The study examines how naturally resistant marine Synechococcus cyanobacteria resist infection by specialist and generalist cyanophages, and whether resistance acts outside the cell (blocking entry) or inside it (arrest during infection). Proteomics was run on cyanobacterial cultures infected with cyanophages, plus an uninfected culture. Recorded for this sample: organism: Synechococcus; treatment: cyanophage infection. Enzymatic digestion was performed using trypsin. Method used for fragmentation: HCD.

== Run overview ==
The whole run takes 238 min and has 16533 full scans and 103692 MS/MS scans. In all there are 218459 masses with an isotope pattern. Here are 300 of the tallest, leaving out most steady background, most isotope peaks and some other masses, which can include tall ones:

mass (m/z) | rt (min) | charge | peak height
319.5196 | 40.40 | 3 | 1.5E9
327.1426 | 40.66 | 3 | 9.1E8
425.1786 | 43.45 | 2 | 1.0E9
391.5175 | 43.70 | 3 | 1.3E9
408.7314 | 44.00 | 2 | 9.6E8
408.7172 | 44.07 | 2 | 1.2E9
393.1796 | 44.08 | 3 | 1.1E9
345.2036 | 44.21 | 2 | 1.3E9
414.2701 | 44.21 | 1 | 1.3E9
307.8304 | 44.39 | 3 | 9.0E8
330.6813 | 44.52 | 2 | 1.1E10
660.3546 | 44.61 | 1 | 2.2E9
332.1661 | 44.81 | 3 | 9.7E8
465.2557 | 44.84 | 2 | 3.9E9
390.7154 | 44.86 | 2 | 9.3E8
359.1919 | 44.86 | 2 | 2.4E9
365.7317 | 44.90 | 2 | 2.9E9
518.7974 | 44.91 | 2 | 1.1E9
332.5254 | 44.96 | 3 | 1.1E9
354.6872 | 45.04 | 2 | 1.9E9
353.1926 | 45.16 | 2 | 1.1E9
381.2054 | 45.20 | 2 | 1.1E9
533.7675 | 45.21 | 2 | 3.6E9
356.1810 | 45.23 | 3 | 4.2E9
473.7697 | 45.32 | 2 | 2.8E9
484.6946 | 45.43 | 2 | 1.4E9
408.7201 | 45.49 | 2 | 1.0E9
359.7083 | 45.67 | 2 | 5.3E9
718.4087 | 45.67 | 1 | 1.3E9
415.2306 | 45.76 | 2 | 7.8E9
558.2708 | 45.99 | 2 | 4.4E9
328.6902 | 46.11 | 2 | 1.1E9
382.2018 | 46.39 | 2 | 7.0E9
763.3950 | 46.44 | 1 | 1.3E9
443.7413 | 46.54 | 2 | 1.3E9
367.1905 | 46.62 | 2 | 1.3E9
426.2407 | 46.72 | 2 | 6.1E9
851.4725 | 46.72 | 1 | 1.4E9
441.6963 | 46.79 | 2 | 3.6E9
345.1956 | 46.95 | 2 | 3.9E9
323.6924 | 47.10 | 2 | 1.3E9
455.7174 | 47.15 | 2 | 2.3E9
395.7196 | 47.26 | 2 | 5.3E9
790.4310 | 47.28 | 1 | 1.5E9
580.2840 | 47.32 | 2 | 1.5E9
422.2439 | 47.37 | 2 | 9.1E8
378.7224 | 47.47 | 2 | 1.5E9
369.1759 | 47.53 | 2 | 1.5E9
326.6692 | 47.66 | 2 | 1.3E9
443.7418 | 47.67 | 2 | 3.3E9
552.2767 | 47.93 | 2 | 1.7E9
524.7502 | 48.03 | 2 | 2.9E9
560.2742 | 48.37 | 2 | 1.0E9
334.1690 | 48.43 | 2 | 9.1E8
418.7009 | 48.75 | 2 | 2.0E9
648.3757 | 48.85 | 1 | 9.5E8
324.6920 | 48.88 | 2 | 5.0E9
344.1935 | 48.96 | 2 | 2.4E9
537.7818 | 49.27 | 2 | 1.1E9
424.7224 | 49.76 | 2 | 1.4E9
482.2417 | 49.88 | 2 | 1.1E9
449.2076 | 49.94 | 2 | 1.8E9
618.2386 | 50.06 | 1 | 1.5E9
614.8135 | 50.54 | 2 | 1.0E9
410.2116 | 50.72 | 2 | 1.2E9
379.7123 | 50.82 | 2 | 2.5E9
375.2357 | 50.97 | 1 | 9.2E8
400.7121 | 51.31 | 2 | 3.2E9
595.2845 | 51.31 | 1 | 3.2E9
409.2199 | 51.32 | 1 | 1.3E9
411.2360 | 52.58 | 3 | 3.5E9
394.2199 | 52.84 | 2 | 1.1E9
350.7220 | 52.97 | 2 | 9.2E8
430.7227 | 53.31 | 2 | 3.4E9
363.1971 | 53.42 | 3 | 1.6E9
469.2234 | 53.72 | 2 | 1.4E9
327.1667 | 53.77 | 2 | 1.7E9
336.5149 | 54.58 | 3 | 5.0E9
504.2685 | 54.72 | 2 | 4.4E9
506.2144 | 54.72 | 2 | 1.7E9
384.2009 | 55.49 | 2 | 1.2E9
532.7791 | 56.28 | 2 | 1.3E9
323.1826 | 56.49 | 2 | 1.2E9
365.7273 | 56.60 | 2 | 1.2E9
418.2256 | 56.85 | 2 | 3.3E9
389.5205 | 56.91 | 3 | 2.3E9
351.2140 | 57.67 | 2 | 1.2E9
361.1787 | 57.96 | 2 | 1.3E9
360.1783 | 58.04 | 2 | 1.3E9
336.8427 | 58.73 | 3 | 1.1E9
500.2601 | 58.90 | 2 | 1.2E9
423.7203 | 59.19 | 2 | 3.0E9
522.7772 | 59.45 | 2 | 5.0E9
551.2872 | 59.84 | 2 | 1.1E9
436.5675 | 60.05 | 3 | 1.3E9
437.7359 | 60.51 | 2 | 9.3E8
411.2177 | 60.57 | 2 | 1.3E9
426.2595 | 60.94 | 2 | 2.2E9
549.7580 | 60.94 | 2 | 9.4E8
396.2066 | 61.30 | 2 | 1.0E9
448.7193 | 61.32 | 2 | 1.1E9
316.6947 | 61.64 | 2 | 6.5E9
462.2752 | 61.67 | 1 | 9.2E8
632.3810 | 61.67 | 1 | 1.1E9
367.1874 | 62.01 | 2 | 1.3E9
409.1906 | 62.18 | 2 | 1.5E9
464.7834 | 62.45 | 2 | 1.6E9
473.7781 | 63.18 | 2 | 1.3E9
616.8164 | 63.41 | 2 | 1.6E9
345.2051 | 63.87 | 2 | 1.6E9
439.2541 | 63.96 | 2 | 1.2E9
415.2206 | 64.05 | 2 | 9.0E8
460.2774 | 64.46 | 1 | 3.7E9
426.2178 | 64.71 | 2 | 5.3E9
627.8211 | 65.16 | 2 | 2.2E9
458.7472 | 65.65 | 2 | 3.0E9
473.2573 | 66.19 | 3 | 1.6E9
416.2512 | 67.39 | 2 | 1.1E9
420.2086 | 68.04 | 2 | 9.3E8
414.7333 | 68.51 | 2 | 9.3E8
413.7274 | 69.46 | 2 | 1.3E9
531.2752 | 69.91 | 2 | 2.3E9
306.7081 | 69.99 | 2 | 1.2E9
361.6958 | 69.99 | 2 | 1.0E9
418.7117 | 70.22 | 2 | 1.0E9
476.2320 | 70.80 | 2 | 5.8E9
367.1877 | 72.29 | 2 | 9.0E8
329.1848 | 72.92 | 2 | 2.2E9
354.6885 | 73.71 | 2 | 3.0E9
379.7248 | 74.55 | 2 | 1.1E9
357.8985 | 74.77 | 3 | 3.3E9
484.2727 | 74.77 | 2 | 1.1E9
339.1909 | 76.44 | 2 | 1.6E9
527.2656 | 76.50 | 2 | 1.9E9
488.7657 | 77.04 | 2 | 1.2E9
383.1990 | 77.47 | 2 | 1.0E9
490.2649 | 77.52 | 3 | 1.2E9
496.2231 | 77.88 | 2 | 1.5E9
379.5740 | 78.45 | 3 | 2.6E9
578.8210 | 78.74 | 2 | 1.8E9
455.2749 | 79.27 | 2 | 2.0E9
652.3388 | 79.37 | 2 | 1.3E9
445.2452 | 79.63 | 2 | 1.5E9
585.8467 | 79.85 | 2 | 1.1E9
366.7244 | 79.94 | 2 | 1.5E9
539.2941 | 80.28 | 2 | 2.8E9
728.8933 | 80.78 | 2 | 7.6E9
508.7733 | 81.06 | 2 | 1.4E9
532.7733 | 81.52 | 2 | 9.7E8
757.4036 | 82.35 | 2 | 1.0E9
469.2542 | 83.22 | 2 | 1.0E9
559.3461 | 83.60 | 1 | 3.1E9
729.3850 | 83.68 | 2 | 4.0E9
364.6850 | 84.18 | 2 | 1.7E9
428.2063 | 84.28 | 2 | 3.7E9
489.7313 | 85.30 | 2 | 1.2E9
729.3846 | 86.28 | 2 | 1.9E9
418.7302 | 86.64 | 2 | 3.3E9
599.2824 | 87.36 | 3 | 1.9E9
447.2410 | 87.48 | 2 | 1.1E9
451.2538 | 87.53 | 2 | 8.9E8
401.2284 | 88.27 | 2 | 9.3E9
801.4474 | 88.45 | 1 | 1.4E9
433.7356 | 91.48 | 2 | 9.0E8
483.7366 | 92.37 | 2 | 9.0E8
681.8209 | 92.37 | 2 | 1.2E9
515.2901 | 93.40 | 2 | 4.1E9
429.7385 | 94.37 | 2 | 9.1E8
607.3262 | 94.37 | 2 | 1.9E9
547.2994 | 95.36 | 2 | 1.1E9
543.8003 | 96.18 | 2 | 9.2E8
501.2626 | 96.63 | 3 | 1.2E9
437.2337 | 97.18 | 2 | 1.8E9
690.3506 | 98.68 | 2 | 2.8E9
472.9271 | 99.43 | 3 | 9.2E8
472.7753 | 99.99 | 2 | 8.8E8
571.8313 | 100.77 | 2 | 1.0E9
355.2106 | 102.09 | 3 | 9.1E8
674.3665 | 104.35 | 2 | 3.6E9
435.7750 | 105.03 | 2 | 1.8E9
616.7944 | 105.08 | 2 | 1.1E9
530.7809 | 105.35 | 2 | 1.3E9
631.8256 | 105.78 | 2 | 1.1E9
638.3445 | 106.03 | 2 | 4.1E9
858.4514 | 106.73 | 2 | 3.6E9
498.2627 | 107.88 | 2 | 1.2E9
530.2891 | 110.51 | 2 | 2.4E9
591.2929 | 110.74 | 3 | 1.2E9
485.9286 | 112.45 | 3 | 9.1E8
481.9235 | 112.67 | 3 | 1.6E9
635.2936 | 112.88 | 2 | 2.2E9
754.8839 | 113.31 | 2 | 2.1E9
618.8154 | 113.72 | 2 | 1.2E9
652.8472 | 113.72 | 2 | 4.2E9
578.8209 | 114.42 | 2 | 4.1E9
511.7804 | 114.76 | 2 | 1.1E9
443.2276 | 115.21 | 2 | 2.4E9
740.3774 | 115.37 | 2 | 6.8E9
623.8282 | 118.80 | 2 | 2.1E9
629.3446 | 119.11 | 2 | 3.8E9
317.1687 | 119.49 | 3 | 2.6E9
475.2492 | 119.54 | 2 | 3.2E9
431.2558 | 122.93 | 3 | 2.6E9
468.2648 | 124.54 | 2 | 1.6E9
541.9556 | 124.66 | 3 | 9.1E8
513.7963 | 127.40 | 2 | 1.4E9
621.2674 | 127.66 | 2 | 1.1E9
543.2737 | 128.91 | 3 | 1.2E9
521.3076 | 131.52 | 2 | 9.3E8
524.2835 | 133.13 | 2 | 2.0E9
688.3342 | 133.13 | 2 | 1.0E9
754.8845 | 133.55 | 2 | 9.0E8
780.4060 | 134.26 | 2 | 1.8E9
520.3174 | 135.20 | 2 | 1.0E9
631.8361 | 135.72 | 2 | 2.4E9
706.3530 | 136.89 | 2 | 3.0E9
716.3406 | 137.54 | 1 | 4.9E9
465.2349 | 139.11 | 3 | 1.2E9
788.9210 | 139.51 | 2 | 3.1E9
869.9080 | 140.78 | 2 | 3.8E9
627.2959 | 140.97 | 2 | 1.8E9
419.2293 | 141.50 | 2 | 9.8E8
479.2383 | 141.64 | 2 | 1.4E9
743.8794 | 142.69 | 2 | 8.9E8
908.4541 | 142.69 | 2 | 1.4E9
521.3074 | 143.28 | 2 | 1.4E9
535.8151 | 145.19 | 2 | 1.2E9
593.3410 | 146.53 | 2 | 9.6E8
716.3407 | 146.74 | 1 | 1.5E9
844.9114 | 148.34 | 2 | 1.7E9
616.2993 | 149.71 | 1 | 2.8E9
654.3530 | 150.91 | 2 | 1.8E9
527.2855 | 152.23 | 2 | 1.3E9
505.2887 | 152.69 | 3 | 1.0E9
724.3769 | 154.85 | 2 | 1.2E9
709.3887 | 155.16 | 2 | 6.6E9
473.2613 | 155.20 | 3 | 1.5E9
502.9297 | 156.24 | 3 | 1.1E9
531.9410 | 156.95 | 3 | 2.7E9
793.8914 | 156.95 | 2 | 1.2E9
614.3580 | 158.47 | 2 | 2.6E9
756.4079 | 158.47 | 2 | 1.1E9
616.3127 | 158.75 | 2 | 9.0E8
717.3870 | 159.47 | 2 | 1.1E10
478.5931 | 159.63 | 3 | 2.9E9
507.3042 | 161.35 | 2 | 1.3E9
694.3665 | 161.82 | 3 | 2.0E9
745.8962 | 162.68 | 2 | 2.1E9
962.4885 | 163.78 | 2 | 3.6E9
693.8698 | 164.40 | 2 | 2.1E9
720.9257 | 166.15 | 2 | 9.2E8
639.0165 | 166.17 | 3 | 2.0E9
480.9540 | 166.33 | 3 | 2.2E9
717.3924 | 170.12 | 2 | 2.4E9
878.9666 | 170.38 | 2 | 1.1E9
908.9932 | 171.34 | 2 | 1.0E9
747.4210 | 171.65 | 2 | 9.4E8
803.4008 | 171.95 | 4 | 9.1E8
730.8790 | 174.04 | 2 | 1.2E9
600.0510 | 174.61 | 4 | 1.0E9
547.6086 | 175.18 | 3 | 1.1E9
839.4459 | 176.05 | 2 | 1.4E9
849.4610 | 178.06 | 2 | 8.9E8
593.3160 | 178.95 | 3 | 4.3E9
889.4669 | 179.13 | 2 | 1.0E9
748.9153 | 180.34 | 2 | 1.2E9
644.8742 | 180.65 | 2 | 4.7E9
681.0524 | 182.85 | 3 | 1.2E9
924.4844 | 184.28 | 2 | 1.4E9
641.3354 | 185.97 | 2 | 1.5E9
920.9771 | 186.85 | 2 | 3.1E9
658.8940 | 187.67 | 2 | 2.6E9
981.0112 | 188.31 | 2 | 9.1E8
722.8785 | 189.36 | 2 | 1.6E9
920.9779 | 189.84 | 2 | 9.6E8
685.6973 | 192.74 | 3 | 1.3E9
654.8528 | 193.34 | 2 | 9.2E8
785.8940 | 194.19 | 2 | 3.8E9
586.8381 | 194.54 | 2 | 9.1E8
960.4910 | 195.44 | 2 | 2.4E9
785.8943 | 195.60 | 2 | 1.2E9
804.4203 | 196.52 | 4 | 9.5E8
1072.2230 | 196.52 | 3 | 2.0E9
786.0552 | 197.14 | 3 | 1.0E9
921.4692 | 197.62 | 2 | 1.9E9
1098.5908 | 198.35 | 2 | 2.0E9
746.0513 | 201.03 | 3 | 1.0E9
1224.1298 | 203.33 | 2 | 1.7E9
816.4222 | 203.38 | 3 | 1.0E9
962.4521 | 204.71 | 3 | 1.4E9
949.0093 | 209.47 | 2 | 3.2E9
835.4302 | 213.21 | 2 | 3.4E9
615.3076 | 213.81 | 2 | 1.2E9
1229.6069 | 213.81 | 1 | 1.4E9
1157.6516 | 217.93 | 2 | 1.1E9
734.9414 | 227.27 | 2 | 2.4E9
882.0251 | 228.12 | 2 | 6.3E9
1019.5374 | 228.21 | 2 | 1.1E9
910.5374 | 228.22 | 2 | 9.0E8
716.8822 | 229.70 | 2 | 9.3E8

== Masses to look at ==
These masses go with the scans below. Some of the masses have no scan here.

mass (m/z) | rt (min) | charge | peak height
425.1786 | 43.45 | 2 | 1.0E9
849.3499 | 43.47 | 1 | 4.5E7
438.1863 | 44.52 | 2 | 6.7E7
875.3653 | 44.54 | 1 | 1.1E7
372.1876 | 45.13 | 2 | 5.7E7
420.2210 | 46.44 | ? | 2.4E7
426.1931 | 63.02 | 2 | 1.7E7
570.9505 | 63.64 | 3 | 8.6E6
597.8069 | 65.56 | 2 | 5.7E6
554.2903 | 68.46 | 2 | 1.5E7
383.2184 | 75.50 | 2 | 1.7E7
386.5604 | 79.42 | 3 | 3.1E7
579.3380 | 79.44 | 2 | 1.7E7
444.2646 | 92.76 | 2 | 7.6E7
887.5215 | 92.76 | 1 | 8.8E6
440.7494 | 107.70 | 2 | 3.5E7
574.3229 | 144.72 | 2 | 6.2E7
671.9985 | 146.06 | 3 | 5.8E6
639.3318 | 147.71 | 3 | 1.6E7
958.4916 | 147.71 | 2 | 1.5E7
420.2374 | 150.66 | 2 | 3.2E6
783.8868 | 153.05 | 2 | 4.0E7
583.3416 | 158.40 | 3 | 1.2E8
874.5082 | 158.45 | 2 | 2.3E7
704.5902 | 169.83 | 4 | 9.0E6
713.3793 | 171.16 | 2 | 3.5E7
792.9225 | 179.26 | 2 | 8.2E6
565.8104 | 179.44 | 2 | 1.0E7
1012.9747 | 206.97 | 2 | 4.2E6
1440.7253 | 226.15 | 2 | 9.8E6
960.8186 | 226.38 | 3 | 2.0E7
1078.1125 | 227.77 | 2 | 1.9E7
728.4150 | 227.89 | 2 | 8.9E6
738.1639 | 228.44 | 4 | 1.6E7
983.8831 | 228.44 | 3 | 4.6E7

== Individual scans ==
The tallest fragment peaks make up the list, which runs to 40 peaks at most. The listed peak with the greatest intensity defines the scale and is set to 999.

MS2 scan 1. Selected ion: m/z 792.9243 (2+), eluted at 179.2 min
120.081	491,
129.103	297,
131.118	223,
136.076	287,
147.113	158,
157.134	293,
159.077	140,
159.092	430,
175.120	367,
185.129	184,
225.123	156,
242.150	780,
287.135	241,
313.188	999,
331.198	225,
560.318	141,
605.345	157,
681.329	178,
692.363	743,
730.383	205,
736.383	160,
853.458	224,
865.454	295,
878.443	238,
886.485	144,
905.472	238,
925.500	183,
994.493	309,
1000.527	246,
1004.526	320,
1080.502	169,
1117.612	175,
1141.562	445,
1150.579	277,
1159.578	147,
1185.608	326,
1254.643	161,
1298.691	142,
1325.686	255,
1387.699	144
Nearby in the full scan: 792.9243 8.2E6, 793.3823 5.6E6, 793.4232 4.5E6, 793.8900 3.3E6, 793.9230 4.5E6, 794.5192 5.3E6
Peaks accounted for:
- 175.120: y1
- 1004.526: y8
- 1117.612: y9
- 736.383: y12(2+)
- 692.363: b6-17
- 159.092: imm. W
Proposed peptides: {"LPEQIQSEVSWLR": "90%"}

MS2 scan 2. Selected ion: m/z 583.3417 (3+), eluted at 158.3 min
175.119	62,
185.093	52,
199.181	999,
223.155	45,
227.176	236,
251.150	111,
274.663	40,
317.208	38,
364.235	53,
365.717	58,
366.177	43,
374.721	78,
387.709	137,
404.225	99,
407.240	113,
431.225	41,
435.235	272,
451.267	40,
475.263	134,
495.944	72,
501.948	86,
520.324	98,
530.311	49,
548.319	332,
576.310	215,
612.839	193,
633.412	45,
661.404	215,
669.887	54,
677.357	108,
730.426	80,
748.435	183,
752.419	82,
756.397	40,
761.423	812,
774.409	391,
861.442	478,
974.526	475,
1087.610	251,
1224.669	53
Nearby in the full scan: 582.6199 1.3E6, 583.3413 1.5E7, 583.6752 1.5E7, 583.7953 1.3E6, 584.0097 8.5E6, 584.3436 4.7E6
Peaks accounted for:
- 175.119: y1
- 404.225: y3
- 475.263: y4
- 576.310: y5
- 677.357: y6
- 774.409: y7
- 387.709: y7(2+)
- 861.442: y8
- 431.225: y8(2+)
- 974.526: y9
- 1087.610: y10
- 1224.669: y11
- 612.839: y11(2+)
- 761.423: y14(2+)
- 227.176: b2
- 661.404: b6
- 756.397: y7-18
- 752.419: y14-18(2+)
- 199.181: a2
- 633.412: a6
- 185.093: internal PS
- 223.155: internal LH-28
- 251.150: internal LH
- 364.235: internal LHL
- 435.235: internal PSLH
- 451.267: internal SLHL
- 548.319: internal PSLHL
Proposed peptides: {"LIPSLHLLSPTTATQR": "99%"}

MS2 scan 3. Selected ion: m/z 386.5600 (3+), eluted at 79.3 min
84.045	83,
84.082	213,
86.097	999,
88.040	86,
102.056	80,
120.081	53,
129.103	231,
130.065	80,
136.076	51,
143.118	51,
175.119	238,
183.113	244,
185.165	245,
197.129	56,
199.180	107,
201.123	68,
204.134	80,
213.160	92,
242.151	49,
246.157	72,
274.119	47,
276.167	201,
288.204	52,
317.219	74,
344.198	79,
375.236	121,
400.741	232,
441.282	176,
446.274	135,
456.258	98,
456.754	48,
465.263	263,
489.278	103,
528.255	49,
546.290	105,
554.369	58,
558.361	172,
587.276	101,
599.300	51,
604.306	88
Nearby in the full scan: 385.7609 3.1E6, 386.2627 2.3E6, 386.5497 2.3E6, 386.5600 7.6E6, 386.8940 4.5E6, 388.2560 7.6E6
Peaks accounted for:
- 175.119: y1
- 276.167: y2
- 375.236: y3
- 489.278: y4
- 604.306: y5
- 441.282: b5
- 554.369: b6
- 587.276: y5-17
- 242.151: internal AGL
- 84.082: imm. K-17
- 86.097: imm. L/I
- 88.040: imm. D
Proposed peptides: {"KLAAGLDNVTR": "99%"}

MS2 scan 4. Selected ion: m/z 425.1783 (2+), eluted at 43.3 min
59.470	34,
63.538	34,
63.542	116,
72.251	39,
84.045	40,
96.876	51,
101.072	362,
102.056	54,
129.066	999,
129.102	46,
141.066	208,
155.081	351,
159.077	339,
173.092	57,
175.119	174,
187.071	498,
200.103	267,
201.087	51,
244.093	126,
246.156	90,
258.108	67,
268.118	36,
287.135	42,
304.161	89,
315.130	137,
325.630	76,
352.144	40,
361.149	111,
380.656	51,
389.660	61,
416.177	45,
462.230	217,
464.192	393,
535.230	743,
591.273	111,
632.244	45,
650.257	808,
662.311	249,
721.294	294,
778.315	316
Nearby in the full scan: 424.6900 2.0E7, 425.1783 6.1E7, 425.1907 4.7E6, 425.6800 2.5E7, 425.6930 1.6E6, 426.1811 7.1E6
Peaks accounted for:
- 175.119: y1
- 304.161: y2
- 464.192: y3
- 535.230: y4
- 268.118: y4(2+)
- 650.257: y5
- 325.630: y5(2+)
- 721.294: y6
- 361.149: y6(2+)
- 778.315: y7
- 389.660: y7(2+)
- 129.066: b2
- 200.103: b3
- 315.130: b4
- 287.135: y2-17
- 632.244: y5-18
- 352.144: y6-18(2+)
- 380.656: y7-18(2+)
- 101.072: a2
- 416.177: precursor-18(2+)
- 159.077: internal AD-28
- 187.071: internal AD
- 244.093: internal GAD
- 258.108: internal ADA
- 84.045: imm. E-18
- 102.056: imm. E
Proposed peptides: {"AGADAC(cam)ER": "90%"}

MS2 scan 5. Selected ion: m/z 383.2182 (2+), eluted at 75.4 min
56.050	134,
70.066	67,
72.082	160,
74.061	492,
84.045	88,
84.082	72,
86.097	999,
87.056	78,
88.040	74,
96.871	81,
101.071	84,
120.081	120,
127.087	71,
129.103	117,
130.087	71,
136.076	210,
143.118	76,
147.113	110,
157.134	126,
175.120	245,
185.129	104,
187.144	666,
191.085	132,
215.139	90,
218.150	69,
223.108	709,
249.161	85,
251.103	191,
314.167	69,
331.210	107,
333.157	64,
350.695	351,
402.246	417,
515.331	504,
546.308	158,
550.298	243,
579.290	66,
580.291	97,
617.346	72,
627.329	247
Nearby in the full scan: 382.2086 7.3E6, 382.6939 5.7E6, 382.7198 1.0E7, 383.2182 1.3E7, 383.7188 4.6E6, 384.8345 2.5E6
Peaks accounted for:
- 175.120: y1
- 331.210: y3
- 402.246: y4
- 515.331: y5
- 251.103: b2
- 223.108: a2
- 157.134: internal IA-28
- 185.129: internal IA
- 72.082: imm. V
- 86.097: imm. L/I
- 136.076: imm. Y
Proposed peptides: {"SYIAGVR": "98%"}

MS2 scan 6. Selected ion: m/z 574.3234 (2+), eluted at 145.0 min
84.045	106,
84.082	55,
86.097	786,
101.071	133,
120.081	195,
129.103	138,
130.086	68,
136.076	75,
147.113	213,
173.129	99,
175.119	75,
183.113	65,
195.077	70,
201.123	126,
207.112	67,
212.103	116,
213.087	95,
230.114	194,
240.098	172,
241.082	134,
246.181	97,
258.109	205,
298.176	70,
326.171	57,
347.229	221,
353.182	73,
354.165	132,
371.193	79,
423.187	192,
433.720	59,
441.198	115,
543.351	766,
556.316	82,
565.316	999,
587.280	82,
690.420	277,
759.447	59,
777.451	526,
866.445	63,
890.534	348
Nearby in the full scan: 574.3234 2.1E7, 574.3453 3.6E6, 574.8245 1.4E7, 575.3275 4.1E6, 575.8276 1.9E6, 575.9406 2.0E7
Peaks accounted for:
- 147.113: y1
- 246.181: y2
- 347.229: y3
- 543.351: y5
- 690.420: y6
- 777.451: y7
- 890.534: y8
- 258.109: b2
- 371.193: b3
- 129.103: y1-18
- 130.086: y1-17
- 759.447: y7-18
- 240.098: b2-18
- 241.082: b2-17
- 353.182: b3-18
- 354.165: b3-17
- 441.198: b4-17
- 587.280: b5-18
- 101.071: a1
- 230.114: a2
- 565.316: precursor-18(2+)
- 173.129: internal LS-28
- 183.113: internal LS-18
- 201.123: internal LS
- 298.176: internal PVT
- 84.045: imm. E-18
- 84.082: imm. K-17
- 86.097: imm. L/I
- 120.081: imm. F
Proposed peptides: {"QELSFPVTVK": "99%"}

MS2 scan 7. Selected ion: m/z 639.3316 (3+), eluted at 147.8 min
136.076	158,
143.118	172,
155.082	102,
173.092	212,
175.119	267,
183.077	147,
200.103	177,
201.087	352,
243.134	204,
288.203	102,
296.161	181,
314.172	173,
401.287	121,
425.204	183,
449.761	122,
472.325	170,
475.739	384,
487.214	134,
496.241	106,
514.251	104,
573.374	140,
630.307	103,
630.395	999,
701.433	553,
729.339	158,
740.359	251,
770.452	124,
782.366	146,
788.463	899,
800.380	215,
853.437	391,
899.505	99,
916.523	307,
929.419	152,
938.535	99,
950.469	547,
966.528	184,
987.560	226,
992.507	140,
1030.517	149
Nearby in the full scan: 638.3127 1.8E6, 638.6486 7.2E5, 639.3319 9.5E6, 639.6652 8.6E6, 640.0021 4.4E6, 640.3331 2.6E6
Peaks accounted for:
- 175.119: y1
- 288.203: y2
- 401.287: y3
- 472.325: y4
- 573.374: y5
- 630.395: y6
- 701.433: y7
- 788.463: y8
- 916.523: y9
- 987.560: y10
- 201.087: b2
- 314.172: b3
- 514.251: b5
- 729.339: b7
- 800.380: b8
- 929.419: b9
- 770.452: y8-18
- 449.761: y9-18(2+)
- 183.077: b2-18
- 296.161: b3-18
- 425.204: b4-18
- 496.241: b5-18
- 782.366: b8-18
- 173.092: a2
- 200.103: internal QA
- 243.134: internal LE
Proposed peptides: {"EALEASQAEAQSAGTALLR": "99%"}

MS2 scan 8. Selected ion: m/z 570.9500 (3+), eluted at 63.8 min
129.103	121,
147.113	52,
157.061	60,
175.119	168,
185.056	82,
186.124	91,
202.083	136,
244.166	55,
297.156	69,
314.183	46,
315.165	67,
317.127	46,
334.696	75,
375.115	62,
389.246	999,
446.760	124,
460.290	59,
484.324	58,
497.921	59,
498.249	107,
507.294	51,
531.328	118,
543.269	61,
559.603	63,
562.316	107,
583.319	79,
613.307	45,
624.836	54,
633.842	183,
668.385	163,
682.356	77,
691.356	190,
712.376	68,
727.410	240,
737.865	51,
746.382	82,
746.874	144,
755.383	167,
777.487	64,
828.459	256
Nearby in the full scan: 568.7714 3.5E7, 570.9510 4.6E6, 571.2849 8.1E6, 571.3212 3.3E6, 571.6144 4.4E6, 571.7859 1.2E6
Peaks accounted for:
- 175.119: y1
- 484.324: y4
- 777.487: y6
- 389.246: y6(2+)
- 446.760: y7(2+)
- 583.319: y9(2+)
- 633.842: y10(2+)
- 691.356: y11(2+)
- 755.383: y12(2+)
- 202.083: b2
- 624.836: y10-18(2+)
- 682.356: y11-18(2+)
- 746.382: y12-18(2+)
- 746.874: y12-17(2+)
- 185.056: b2-17
Proposed peptides: {"SNQDTC(cam)LN(deam)HRPIVR": "99%"}

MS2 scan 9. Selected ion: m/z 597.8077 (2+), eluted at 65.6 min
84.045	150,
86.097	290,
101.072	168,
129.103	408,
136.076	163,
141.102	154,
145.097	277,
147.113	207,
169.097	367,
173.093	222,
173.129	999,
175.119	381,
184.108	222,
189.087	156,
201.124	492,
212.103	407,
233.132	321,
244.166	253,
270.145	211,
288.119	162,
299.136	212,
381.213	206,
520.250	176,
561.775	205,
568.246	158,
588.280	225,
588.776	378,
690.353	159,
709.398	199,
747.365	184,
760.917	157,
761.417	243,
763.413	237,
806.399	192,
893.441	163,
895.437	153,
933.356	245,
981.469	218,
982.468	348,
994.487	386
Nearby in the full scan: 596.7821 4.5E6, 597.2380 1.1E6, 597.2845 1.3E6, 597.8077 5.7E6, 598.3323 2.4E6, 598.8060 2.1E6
Peaks accounted for:
- 147.113: y1
- 244.166: y2
- 893.441: y9
- 994.487: y10
- 201.124: b2
- 129.103: y1-18
- 173.129: a2
- 86.097: imm. L/I
Proposed peptides: {"TVTSSGM(ox)TGLPK": "90%"}

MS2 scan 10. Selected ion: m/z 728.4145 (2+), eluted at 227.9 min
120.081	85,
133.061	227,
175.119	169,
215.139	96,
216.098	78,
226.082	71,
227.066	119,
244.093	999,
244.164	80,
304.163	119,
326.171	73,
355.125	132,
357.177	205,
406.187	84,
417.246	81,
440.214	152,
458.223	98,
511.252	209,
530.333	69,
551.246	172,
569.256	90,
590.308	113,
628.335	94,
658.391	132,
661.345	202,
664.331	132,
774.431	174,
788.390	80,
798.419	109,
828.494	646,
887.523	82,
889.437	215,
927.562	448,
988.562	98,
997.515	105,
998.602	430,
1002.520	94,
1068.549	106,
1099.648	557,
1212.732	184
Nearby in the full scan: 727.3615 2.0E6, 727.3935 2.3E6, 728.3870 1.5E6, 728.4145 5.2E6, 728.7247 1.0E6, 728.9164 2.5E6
Peaks accounted for:
- 175.119: y1
- 304.163: y2
- 417.246: y3
- 530.333: y4
- 658.391: y5
- 828.494: y7
- 927.562: y8
- 998.602: y9
- 1099.648: y10
- 1212.732: y11
- 244.093: b2
- 357.177: b3
- 458.223: b4
- 628.335: b6
- 226.082: b2-18
- 227.066: b2-17
- 440.214: b4-18
- 511.252: b5-18
- 216.098: a2
- 215.139: internal LT
Proposed peptides: {"DQLTAVVAQLLER": "99%"}

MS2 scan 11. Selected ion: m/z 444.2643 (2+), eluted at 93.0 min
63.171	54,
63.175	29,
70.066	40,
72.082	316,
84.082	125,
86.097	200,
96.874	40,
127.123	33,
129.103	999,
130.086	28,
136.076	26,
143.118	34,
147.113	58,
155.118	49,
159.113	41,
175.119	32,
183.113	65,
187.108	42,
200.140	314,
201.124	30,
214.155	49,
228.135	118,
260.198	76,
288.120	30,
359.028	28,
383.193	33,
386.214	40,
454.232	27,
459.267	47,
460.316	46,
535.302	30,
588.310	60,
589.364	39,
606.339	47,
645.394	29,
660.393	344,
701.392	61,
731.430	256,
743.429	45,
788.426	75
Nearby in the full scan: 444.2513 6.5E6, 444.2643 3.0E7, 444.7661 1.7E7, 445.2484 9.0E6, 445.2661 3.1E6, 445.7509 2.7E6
Peaks accounted for:
- 147.113: y1
- 260.198: y2
- 460.316: y4
- 589.364: y5
- 660.393: y6
- 731.430: y7
- 228.135: b2
- 130.086: y1-17
- 129.103: a1
- 200.140: a2
- 183.113: internal SI-18
- 201.124: internal SI
- 288.120: internal AES
- 72.082: imm. V
- 84.082: imm. K-17
- 86.097: imm. L/I
Proposed peptides: {"(cam)-VAAESILK": "85%"}

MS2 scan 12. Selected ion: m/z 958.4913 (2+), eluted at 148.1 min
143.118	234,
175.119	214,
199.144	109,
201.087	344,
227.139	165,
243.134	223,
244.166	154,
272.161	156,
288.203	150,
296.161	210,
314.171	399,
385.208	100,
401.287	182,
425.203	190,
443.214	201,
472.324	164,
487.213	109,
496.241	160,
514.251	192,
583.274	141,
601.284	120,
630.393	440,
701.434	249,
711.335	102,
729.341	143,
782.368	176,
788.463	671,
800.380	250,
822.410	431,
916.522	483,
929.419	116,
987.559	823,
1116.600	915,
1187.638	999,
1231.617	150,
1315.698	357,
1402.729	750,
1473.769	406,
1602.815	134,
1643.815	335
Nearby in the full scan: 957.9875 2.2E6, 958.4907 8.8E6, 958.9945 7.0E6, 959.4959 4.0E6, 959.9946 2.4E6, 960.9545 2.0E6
The same neutral mass as scan 7, in a different charge state and at about the same time. Recurring here: scan 7's y2, y3, y4, y6, y7, y8, y9 and y10.
Peaks accounted for:
- 175.119: y1
- 288.203: y2
- 401.287: y3
- 472.324: y4
- 630.393: y6
- 701.434: y7
- 788.463: y8
- 916.522: y9
- 987.559: y10
- 1116.600: y11
- 1187.638: y12
- 1315.698: y13
- 1402.729: y14
- 1473.769: y15
- 1602.815: y16
- 201.087: b2
- 314.171: b3
- 443.214: b4
- 514.251: b5
- 601.284: b6
- 729.341: b7
- 800.380: b8
- 929.419: b9
- 296.161: b3-18
- 425.203: b4-18
- 496.241: b5-18
- 583.274: b6-18
- 711.335: b7-18
- 782.368: b8-18
- 243.134: internal LE
- 385.208: internal ALEA
Proposed peptides: {"EALEASQAEAQSAGTALLR": "99%"}

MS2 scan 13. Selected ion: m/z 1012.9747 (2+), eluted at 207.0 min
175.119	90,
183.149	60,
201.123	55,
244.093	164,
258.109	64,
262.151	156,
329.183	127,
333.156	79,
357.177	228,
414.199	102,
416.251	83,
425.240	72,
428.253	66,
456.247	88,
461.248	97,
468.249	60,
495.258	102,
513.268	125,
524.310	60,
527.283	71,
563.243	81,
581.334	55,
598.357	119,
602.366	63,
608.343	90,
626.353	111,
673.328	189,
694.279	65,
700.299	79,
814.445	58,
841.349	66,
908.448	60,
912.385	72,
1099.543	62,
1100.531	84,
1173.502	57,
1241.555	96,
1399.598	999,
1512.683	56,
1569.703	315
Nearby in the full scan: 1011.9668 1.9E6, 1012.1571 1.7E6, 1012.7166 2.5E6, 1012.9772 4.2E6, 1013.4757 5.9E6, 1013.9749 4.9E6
Peaks accounted for:
- 175.119: y1
- 262.151: y2
- 563.243: y5
- 694.279: y6
- 841.349: y7
- 912.385: y8
- 1173.502: y10
- 1399.598: y12
- 700.299: y12(2+)
- 1512.683: y13
- 1569.703: y14
- 244.093: b3
- 357.177: b4
- 456.247: b5
- 513.268: b6
- 626.353: b7
- 495.258: b6-18
- 608.343: b7-18
- 329.183: a4
- 428.253: a5
- 598.357: a7
- 333.156: internal NFA
Proposed peptides: {"GADLVGLPENFAFMGEDSR": "99%"}

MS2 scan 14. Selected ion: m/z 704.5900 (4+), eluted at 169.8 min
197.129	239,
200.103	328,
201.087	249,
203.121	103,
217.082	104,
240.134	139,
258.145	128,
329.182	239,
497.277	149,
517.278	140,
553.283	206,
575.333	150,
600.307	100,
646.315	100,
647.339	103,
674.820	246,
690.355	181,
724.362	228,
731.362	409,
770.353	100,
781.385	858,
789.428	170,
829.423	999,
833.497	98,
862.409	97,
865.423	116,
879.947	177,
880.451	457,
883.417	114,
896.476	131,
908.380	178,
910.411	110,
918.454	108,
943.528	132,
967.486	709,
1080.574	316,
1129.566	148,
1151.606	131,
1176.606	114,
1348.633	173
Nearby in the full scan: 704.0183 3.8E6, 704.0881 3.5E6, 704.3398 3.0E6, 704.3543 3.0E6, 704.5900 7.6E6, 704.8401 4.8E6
Peaks accounted for:
- 575.333: y4
- 690.355: y5
- 789.428: y6
- 1348.633: y11
- 674.820: y11(2+)
- 731.362: y12(2+)
- 829.423: y14(2+)
- 553.283: y14(3+)
- 879.947: y15(2+)
- 200.103: b2
- 517.278: b5
- 646.315: b6
- 908.380: b8
- 880.451: y15(2+) iso1
Proposed peptides: {"AQFGIEM(ox)DFTPVIGC(cam)QDVVDYHKK as its M+2 isotope": "90%"}

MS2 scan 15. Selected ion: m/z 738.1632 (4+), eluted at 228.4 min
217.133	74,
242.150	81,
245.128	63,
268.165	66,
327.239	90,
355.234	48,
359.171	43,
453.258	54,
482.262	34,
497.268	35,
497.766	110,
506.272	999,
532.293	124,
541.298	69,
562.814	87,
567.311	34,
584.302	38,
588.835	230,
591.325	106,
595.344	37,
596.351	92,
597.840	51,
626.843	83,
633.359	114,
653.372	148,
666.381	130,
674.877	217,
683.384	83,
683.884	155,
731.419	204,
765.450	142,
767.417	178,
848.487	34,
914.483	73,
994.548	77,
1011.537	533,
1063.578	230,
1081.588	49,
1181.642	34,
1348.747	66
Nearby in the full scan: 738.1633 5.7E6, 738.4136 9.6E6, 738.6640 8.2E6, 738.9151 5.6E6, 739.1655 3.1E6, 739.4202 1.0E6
Peaks accounted for: no ion series assigned
Proposed peptides: no peptide assigned

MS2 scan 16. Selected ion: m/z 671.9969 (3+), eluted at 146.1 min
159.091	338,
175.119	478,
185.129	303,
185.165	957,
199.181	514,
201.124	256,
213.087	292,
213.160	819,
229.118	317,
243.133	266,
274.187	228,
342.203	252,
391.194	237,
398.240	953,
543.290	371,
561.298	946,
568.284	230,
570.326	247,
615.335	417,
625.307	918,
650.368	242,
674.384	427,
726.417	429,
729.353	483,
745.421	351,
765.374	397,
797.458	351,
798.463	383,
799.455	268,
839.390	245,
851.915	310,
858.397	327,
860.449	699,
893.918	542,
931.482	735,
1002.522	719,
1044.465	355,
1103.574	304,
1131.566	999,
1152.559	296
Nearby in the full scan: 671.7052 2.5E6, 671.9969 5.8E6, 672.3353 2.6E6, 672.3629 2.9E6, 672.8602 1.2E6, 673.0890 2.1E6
Peaks accounted for:
- 175.119: y1
- 1152.559: y10
- 625.307: y11(2+)
- 851.915: y15(2+)
- 568.284: y15(3+)
- 765.374: b7
- 391.194: b4-18
- 159.091: imm. W
Proposed peptides: {"VPDPIDQPPSGGDWLQHR": "60%"}

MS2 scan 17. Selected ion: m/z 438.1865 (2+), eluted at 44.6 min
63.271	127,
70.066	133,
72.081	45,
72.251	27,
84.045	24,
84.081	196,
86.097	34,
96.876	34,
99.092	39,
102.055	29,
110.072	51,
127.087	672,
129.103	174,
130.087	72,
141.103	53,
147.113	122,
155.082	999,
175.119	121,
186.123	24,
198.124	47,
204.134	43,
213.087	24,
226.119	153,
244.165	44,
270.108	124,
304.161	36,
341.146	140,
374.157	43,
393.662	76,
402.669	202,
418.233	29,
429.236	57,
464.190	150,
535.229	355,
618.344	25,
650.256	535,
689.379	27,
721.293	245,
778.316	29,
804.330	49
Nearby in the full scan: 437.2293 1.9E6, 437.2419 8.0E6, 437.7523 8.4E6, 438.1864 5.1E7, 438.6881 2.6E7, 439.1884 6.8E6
Compared with scan 4, the neutral mass is about 26.02 Da heavier. The peaks in common include that scan's y1, y2, y3, y4, y5, y6 and y7. Shifted by that mass: scan 4's b2 to 155.082, b3 to 226.119, b4 to 341.146.
Peaks accounted for:
- 175.119: y1
- 304.161: y2
- 464.190: y3
- 535.229: y4
- 650.256: y5
- 721.293: y6
- 778.316: y7
- 155.082: b2
- 226.119: b3
- 341.146: b4
- 70.066: a1
- 127.087: a2
- 198.124: a3
- 84.045: imm. E-18
- 102.055: imm. E
Proposed peptides: {"(+26)-AGADAC(cam)ER": "85%"}

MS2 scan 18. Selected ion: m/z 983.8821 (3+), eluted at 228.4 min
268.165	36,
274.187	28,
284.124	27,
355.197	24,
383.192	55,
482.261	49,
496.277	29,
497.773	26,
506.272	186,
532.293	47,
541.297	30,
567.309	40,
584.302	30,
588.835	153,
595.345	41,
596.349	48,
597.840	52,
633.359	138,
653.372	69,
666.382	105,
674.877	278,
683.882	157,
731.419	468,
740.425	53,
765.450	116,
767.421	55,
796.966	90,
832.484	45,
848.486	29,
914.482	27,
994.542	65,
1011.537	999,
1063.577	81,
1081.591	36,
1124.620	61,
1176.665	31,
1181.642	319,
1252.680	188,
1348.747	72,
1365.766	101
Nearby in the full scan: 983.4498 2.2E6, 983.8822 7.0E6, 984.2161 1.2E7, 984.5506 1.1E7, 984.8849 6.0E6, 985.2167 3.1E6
Peaks accounted for:
- 765.450: y13(2+)
- 1063.577: b11
- 1176.665: b12
- 268.165: b3-18
- 496.277: b5-17
Proposed peptides: {"LTAVQSPTPPAINERRSM(ox)PLPPPPPIR as its M+1 isotope": "50%"}

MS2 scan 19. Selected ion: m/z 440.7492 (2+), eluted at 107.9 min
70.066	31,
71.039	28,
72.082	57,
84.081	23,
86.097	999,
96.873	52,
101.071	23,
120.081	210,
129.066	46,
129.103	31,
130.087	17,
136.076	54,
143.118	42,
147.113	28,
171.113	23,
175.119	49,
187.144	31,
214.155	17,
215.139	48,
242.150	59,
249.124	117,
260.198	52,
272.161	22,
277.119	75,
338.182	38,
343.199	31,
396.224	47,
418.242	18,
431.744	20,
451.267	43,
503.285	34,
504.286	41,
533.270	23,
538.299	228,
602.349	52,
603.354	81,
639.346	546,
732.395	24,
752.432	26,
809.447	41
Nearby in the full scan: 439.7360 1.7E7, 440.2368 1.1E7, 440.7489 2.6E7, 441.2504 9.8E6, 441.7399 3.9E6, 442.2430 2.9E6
Peaks accounted for:
- 175.119: y1
- 338.182: y2
- 451.267: y3
- 538.299: y4
- 639.346: y5
- 752.432: y6
- 809.447: y7
- 129.066: b2
- 242.150: b3
- 343.199: b4
- 396.224: y7-18(2+)
- 101.071: a2
- 214.155: a3
- 431.744: precursor-18(2+)
- 143.118: internal GI-28
- 171.113: internal GI
- 187.144: internal IT-28
- 215.139: internal IT
- 272.161: internal GIT
- 86.097: imm. L/I
- 136.076: imm. Y
Proposed peptides: {"AGITSLYR": "99%"}

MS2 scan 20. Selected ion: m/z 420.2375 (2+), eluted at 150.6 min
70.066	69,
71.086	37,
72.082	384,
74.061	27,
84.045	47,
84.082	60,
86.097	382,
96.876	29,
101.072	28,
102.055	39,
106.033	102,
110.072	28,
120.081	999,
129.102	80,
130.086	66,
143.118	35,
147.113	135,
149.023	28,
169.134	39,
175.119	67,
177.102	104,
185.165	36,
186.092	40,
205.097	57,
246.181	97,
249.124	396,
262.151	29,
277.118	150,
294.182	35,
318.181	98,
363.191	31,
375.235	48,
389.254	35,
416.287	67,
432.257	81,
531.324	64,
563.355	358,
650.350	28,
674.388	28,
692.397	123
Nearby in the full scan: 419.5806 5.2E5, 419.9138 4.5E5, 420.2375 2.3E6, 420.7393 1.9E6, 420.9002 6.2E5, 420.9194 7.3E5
Peaks accounted for:
- 147.113: y1
- 246.181: y2
- 416.287: y4
- 563.355: y5
- 692.397: y6
- 277.118: b2
- 129.102: y1-18
- 130.086: y1-17
- 674.388: y6-18
- 249.124: a2
- 177.102: internal FG-28
- 205.097: internal FG
- 318.181: internal FGL
- 72.082: imm. V
- 84.045: imm. E-18
- 84.082: imm. K-17
- 86.097: imm. L/I
- 102.055: imm. E
- 120.081: imm. F
Proposed peptides: {"FEFGLVK": "99%"}

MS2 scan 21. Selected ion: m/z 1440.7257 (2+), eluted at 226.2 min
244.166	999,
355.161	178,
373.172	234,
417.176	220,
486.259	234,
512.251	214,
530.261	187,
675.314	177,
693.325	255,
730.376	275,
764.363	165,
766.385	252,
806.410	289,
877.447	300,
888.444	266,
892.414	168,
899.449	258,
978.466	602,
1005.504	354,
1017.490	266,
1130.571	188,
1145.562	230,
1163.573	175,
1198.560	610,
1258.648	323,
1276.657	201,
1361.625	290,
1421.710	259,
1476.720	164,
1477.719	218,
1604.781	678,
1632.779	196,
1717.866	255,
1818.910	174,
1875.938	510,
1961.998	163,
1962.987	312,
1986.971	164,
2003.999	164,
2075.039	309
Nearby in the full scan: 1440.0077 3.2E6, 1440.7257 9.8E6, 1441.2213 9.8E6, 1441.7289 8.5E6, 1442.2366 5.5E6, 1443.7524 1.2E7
Peaks accounted for:
- 244.166: y2
- 730.376: y7
- 888.444: y9
- 1017.490: y10
- 1130.571: y11
- 1604.781: y15
- 1717.866: y16
- 1818.910: y17
- 1875.938: y18
- 2003.999: y19
- 2075.039: y20
- 530.261: b5
- 693.325: b6
- 806.410: b7
- 877.447: b8
- 1005.504: b9
- 1163.573: b11
- 1276.657: b12
- 1986.971: y19-17
- 512.251: b5-18
- 675.314: b6-18
- 1145.562: b11-18
- 1258.648: b12-18
- 1421.710: b13-18
- 417.176: internal GPFD
Proposed peptides: {"LGPFDYLAQGTLYPDVIESAGTNVDPK": "99%"}

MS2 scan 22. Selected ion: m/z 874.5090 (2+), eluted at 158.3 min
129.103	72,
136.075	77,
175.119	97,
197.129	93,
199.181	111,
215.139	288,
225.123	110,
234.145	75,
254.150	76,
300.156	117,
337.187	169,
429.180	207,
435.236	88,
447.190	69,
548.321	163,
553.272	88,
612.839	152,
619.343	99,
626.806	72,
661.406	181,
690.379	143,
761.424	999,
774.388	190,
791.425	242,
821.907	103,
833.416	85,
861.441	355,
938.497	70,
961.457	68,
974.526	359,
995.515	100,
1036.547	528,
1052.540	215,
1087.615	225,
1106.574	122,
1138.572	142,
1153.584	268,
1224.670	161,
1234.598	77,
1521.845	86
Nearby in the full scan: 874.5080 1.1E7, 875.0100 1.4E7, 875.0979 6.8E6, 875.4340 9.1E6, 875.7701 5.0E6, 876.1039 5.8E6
The same neutral mass as scan 2, in a different charge state and at about the same time. The peaks in common include that scan's b6, y1, y8, y9, y10, y11, y11(2+) and y14(2+).
Peaks accounted for:
- 175.119: y1
- 861.441: y8
- 974.526: y9
- 1087.615: y10
- 1224.670: y11
- 612.839: y11(2+)
- 1521.845: y14
- 761.424: y14(2+)
- 661.406: b6
- 199.181: a2
- 300.156: internal PTT
- 435.236: internal PSLH
- 548.321: internal PSLHL
Proposed peptides: {"LIPSLHLLSPTTATQR": "90%"}

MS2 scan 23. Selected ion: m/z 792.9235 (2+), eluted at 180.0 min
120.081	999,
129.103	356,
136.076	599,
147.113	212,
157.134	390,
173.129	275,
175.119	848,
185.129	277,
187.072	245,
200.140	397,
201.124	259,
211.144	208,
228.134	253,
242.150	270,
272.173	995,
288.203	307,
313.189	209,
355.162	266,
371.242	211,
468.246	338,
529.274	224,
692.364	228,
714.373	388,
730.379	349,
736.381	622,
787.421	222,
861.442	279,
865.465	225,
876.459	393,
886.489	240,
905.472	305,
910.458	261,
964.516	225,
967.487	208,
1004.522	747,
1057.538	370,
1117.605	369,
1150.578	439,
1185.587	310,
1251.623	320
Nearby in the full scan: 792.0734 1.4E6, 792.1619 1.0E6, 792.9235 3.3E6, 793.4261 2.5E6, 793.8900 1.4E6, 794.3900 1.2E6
Same precursor as scan 1. Recurring here: that scan's y1, y8, y9 and y12(2+).
Peaks accounted for:
- 175.119: y1
- 288.203: y2
- 876.459: y7
- 1004.522: y8
- 1117.605: y9
- 736.381: y12(2+)
- 211.144: b2
- 468.246: b4
- 692.364: b6-17
- 355.162: internal PEQ
Proposed peptides: {"LPEQIQSEVSWLR": "99%"}

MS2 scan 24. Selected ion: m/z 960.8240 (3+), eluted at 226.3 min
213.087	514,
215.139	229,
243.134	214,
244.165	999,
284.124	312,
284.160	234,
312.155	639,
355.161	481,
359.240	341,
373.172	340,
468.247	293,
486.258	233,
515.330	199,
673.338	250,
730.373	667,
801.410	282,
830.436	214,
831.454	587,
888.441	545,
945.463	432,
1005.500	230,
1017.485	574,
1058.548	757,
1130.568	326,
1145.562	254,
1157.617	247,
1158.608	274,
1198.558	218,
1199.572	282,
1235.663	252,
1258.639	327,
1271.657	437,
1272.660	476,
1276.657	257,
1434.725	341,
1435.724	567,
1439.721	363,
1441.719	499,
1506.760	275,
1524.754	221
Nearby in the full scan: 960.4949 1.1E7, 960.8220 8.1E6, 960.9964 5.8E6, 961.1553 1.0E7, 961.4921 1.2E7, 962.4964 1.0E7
The same neutral mass as scan 21, in a different charge state and at about the same time. The peaks in common include that scan's b9, b12, y2, y7, y9, y10 and y11.
Peaks accounted for:
- 244.165: y2
- 730.373: y7
- 801.410: y8
- 888.441: y9
- 1017.485: y10
- 1130.568: y11
- 1441.719: y14
- 1005.500: b9
- 1276.657: b12
- 1439.721: b13
- 1145.562: b11-18
- 1258.639: b12-18
- 312.155: internal PDV
Proposed peptides: {"LGPFDYLAQGTLYPDVIESAGTNVDPK": "90%"}

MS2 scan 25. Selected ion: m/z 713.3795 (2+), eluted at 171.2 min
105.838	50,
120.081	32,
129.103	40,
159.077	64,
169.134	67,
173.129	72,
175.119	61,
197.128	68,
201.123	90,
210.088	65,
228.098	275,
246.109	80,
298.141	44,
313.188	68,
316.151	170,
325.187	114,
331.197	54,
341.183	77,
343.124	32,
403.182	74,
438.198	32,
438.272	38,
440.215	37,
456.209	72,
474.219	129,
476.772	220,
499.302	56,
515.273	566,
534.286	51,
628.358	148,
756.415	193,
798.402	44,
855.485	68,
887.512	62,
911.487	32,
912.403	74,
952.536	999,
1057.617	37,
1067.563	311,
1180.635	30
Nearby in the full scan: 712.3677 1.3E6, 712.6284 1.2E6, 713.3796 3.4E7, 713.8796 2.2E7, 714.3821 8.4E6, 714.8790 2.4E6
Peaks accounted for:
- 175.119: y1
- 515.273: y4
- 628.358: y5
- 756.415: y6
- 855.485: y7
- 952.536: y8
- 476.772: y8(2+)
- 1067.563: y9
- 534.286: y9(2+)
- 159.077: b2
- 246.109: b3
- 474.219: b5
- 798.402: b8
- 911.487: b9
- 228.098: b3-18
- 341.183: b4-18
- 456.209: b5-18
- 169.134: internal PV-28
- 173.129: internal SL-28
- 197.128: internal PV
- 201.123: internal SL
- 298.141: internal SLD-18
- 316.151: internal SLD
- 325.187: internal PVQ
- 403.182: internal SSLD
- 438.272: internal PVQI
- 440.215: internal DPVQ
Proposed peptides: {"ASSLDPVQIPGWR": "99%"}

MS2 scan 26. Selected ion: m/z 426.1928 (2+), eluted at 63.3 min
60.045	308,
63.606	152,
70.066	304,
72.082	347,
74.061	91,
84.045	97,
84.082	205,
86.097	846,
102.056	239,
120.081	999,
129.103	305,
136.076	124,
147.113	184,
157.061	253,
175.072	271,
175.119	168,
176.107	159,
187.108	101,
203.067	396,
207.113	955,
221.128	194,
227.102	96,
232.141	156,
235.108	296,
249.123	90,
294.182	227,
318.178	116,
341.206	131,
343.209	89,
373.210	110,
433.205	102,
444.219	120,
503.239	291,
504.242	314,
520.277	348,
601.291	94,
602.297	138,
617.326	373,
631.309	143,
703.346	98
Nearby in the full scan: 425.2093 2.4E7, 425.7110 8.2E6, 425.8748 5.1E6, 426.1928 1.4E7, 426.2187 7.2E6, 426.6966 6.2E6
Peaks accounted for:
- 147.113: y1
- 294.182: y2
- 520.277: y4
- 203.067: b2
- 129.103: y1-18
- 631.309: y5-18
- 60.045: a1
- 175.072: a2
- 70.066: imm. P
- 84.045: imm. E-18
- 84.082: imm. K-17
- 102.056: imm. E
- 120.081: imm. F
Proposed peptides: {"SDEPEFK": "99%"}
Looks chimeric with: SFIADGNK, charge 2, m/z 426.22; its peaks: b2 235.108, y3 318.178, y4 433.205, y5 504.242, y6 617.326

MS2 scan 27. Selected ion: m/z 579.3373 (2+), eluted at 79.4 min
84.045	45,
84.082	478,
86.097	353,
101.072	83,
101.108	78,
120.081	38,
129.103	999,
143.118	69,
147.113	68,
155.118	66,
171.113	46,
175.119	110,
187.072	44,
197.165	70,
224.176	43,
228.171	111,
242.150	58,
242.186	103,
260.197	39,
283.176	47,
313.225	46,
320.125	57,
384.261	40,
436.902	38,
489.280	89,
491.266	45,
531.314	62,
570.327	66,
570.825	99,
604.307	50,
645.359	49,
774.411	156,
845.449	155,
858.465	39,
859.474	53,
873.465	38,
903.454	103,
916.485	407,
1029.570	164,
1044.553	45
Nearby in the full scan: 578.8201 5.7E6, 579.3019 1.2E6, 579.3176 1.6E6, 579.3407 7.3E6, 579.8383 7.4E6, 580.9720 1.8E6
The same neutral mass as scan 3, at another charge and at about the same time. The peaks in common include scan 3's y1, y4 and y5.
Peaks accounted for:
- 175.119: y1
- 489.280: y4
- 604.307: y5
- 774.411: y7
- 845.449: y8
- 916.485: y9
- 1029.570: y10
- 242.186: b2
- 313.225: b3
- 384.261: b4
- 224.176: b2-18
- 101.108: a1
- 570.327: precursor-18(2+)
- 570.825: precursor-17(2+)
- 143.118: internal GL-28
- 171.113: internal GL
- 242.150: internal AGL
- 84.082: imm. K-17
- 86.097: imm. L/I
Proposed peptides: {"KLAAGLDNVTR": "99%"}

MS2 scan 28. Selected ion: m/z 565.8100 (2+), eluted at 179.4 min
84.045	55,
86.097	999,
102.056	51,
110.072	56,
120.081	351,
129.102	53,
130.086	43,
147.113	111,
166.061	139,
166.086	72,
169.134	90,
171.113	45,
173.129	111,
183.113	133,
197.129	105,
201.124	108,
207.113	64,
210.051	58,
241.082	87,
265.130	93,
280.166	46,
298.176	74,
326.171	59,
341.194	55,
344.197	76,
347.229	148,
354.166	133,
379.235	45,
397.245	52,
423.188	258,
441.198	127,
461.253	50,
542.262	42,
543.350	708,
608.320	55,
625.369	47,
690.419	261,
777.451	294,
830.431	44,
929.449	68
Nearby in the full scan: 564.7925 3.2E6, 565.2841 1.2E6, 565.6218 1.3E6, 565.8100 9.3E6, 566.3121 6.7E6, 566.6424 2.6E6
Compared with scan 6, this peptide measures about 17.03 Da lighter. Recurring here: that scan's y1, y3, y5, y6 and y7. Shifted by that mass: that scan's b2 to 241.082, b3 to 354.166.
Peaks accounted for:
- 147.113: y1
- 347.229: y3
- 543.350: y5
- 690.419: y6
- 777.451: y7
- 241.082: b2
- 354.166: b3
- 441.198: b4
- 129.102: y1-18
- 130.086: y1-17
- 423.188: b4-18
- 84.045: a1
- 326.171: a3
- 169.134: internal PV-28
- 173.129: internal LS-28
- 183.113: internal LS-18
- 197.129: internal PV
- 201.124: internal LS
- 280.166: internal PVT-18
- 298.176: internal PVT
- 344.197: internal FPV
- 397.245: internal PVTV
- 86.097: imm. L/I
- 102.056: imm. E
- 120.081: imm. F
Proposed peptides: {"(pyro)-QELSFPVTVK": "99%"}

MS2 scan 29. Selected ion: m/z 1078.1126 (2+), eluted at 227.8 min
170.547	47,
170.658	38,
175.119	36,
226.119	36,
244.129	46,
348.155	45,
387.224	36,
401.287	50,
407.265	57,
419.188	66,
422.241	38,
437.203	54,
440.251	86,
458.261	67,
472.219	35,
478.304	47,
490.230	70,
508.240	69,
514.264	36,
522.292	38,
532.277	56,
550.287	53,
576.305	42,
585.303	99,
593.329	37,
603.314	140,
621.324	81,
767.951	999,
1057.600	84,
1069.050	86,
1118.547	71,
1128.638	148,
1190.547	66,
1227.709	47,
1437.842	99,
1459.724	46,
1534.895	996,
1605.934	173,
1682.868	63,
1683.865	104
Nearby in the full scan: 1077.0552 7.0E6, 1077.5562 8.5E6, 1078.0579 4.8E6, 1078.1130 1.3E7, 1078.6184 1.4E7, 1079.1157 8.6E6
Peaks accounted for:
- 175.119: y1
- 401.287: y3
- 1057.600: y10
- 1128.638: y11
- 1227.709: y12
- 1437.842: y14
- 1534.895: y15
- 767.951: y15(2+)
- 1605.934: y16
- 437.203: b4
- 550.287: b5
- 621.324: b6
- 348.155: b3-18
- 419.188: b4-18
- 532.277: b5-18
- 603.314: b6-18
- 522.292: a5
- 593.329: a6
- 387.224: internal TTAL
- 407.265: internal PPLV
- 478.304: internal PPLVA
Proposed peptides: {"YTTALAPPLVAGAQTALDLIR": "90%"}

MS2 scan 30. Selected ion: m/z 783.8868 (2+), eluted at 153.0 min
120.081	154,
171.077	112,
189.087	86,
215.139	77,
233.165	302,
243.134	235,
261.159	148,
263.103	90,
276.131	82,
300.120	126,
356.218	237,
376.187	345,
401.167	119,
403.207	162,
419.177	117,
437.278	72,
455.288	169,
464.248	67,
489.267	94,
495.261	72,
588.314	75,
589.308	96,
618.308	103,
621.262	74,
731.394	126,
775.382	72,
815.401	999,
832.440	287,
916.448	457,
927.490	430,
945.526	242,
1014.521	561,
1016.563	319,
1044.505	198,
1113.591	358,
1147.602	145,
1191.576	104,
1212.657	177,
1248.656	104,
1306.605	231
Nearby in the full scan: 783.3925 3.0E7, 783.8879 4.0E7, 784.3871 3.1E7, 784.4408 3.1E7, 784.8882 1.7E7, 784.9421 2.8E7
Peaks accounted for:
- 403.207: y4
- 589.308: y6
- 815.401: y8
- 916.448: y9
- 1044.505: y10
- 1191.576: y11
- 1306.605: y12
- 261.159: b2
- 376.187: b3
- 233.165: a2
- 263.103: internal FD
- 120.081: imm. F
Proposed peptides: {"IFDFQTPESVGGNR": "90%"}
Looks chimeric with: STETMALTLENVEK, charge 2, m/z 783.39; its peaks: b2 189.087, b4 419.177, y4 489.267, y5 618.308, y6 731.394, y7 832.440, y8 945.526, y9 1016.563, y10 1147.602, y11 1248.656

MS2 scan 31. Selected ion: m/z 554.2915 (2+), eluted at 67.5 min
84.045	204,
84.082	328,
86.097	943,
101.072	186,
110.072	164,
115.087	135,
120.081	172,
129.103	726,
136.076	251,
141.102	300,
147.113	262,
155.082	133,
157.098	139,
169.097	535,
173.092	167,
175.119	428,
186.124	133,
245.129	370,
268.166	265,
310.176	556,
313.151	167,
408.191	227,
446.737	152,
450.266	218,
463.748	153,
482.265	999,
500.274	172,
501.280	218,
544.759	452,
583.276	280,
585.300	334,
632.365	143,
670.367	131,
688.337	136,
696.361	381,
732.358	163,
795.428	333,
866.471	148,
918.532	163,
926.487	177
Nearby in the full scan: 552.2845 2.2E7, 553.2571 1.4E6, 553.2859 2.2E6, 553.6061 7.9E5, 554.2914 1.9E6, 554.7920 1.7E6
Peaks accounted for:
- 147.113: y1
- 583.276: y5
- 696.361: y6
- 795.428: y7
- 866.471: y8
- 482.265: y9(2+)
- 313.151: b4
- 129.103: y1-18
- 632.365: y6-64
- 450.266: y9-64(2+)
- 268.166: internal PAV
- 84.082: imm. K-17
- 86.097: imm. L/I
Proposed peptides: {"GSPAVLTTSM(ox)K": "99%"}

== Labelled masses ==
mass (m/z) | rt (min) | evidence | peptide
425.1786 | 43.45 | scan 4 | AGADAC(cam)ER
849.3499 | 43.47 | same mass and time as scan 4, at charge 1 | AGADAC(cam)ER
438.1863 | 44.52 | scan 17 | (+26)-AGADAC(cam)ER
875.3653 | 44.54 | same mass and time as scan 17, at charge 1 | (+26)-AGADAC(cam)ER
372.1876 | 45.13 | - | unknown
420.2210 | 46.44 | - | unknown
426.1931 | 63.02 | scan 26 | SDEPEFK
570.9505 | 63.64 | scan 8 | SNQDTC(cam)LN(deam)HRPIVR
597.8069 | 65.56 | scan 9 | TVTSSGM(ox)TGLPK
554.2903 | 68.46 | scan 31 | GSPAVLTTSM(ox)K
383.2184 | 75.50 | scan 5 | SYIAGVR
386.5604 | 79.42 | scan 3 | KLAAGLDNVTR
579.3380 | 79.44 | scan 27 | KLAAGLDNVTR
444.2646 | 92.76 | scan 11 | (cam)-VAAESILK
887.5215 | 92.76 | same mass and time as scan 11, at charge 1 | (cam)-VAAESILK
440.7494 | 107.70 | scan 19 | AGITSLYR
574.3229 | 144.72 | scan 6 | QELSFPVTVK
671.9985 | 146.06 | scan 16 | VPDPIDQPPSGGDWLQHR (uncertain)
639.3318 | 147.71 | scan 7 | EALEASQAEAQSAGTALLR
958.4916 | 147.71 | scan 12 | EALEASQAEAQSAGTALLR
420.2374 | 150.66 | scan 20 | FEFGLVK
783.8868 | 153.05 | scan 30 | IFDFQTPESVGGNR
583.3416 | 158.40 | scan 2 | LIPSLHLLSPTTATQR
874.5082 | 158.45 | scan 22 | LIPSLHLLSPTTATQR
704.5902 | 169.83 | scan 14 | AQFGIEM(ox)DFTPVIGC(cam)QDVVDYHKK as its M+2 isotope
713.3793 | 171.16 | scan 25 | ASSLDPVQIPGWR
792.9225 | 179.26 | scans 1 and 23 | LPEQIQSEVSWLR
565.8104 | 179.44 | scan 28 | (pyro)-QELSFPVTVK
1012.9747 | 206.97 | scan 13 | GADLVGLPENFAFMGEDSR
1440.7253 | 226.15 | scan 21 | LGPFDYLAQGTLYPDVIESAGTNVDPK
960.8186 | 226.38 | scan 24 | LGPFDYLAQGTLYPDVIESAGTNVDPK
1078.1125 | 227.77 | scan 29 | YTTALAPPLVAGAQTALDLIR
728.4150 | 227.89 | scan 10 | DQLTAVVAQLLER
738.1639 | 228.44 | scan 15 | unknown
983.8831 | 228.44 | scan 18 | LTAVQSPTPPAINERRSM(ox)PLPPPPPIR as its M+1 isotope (uncertain)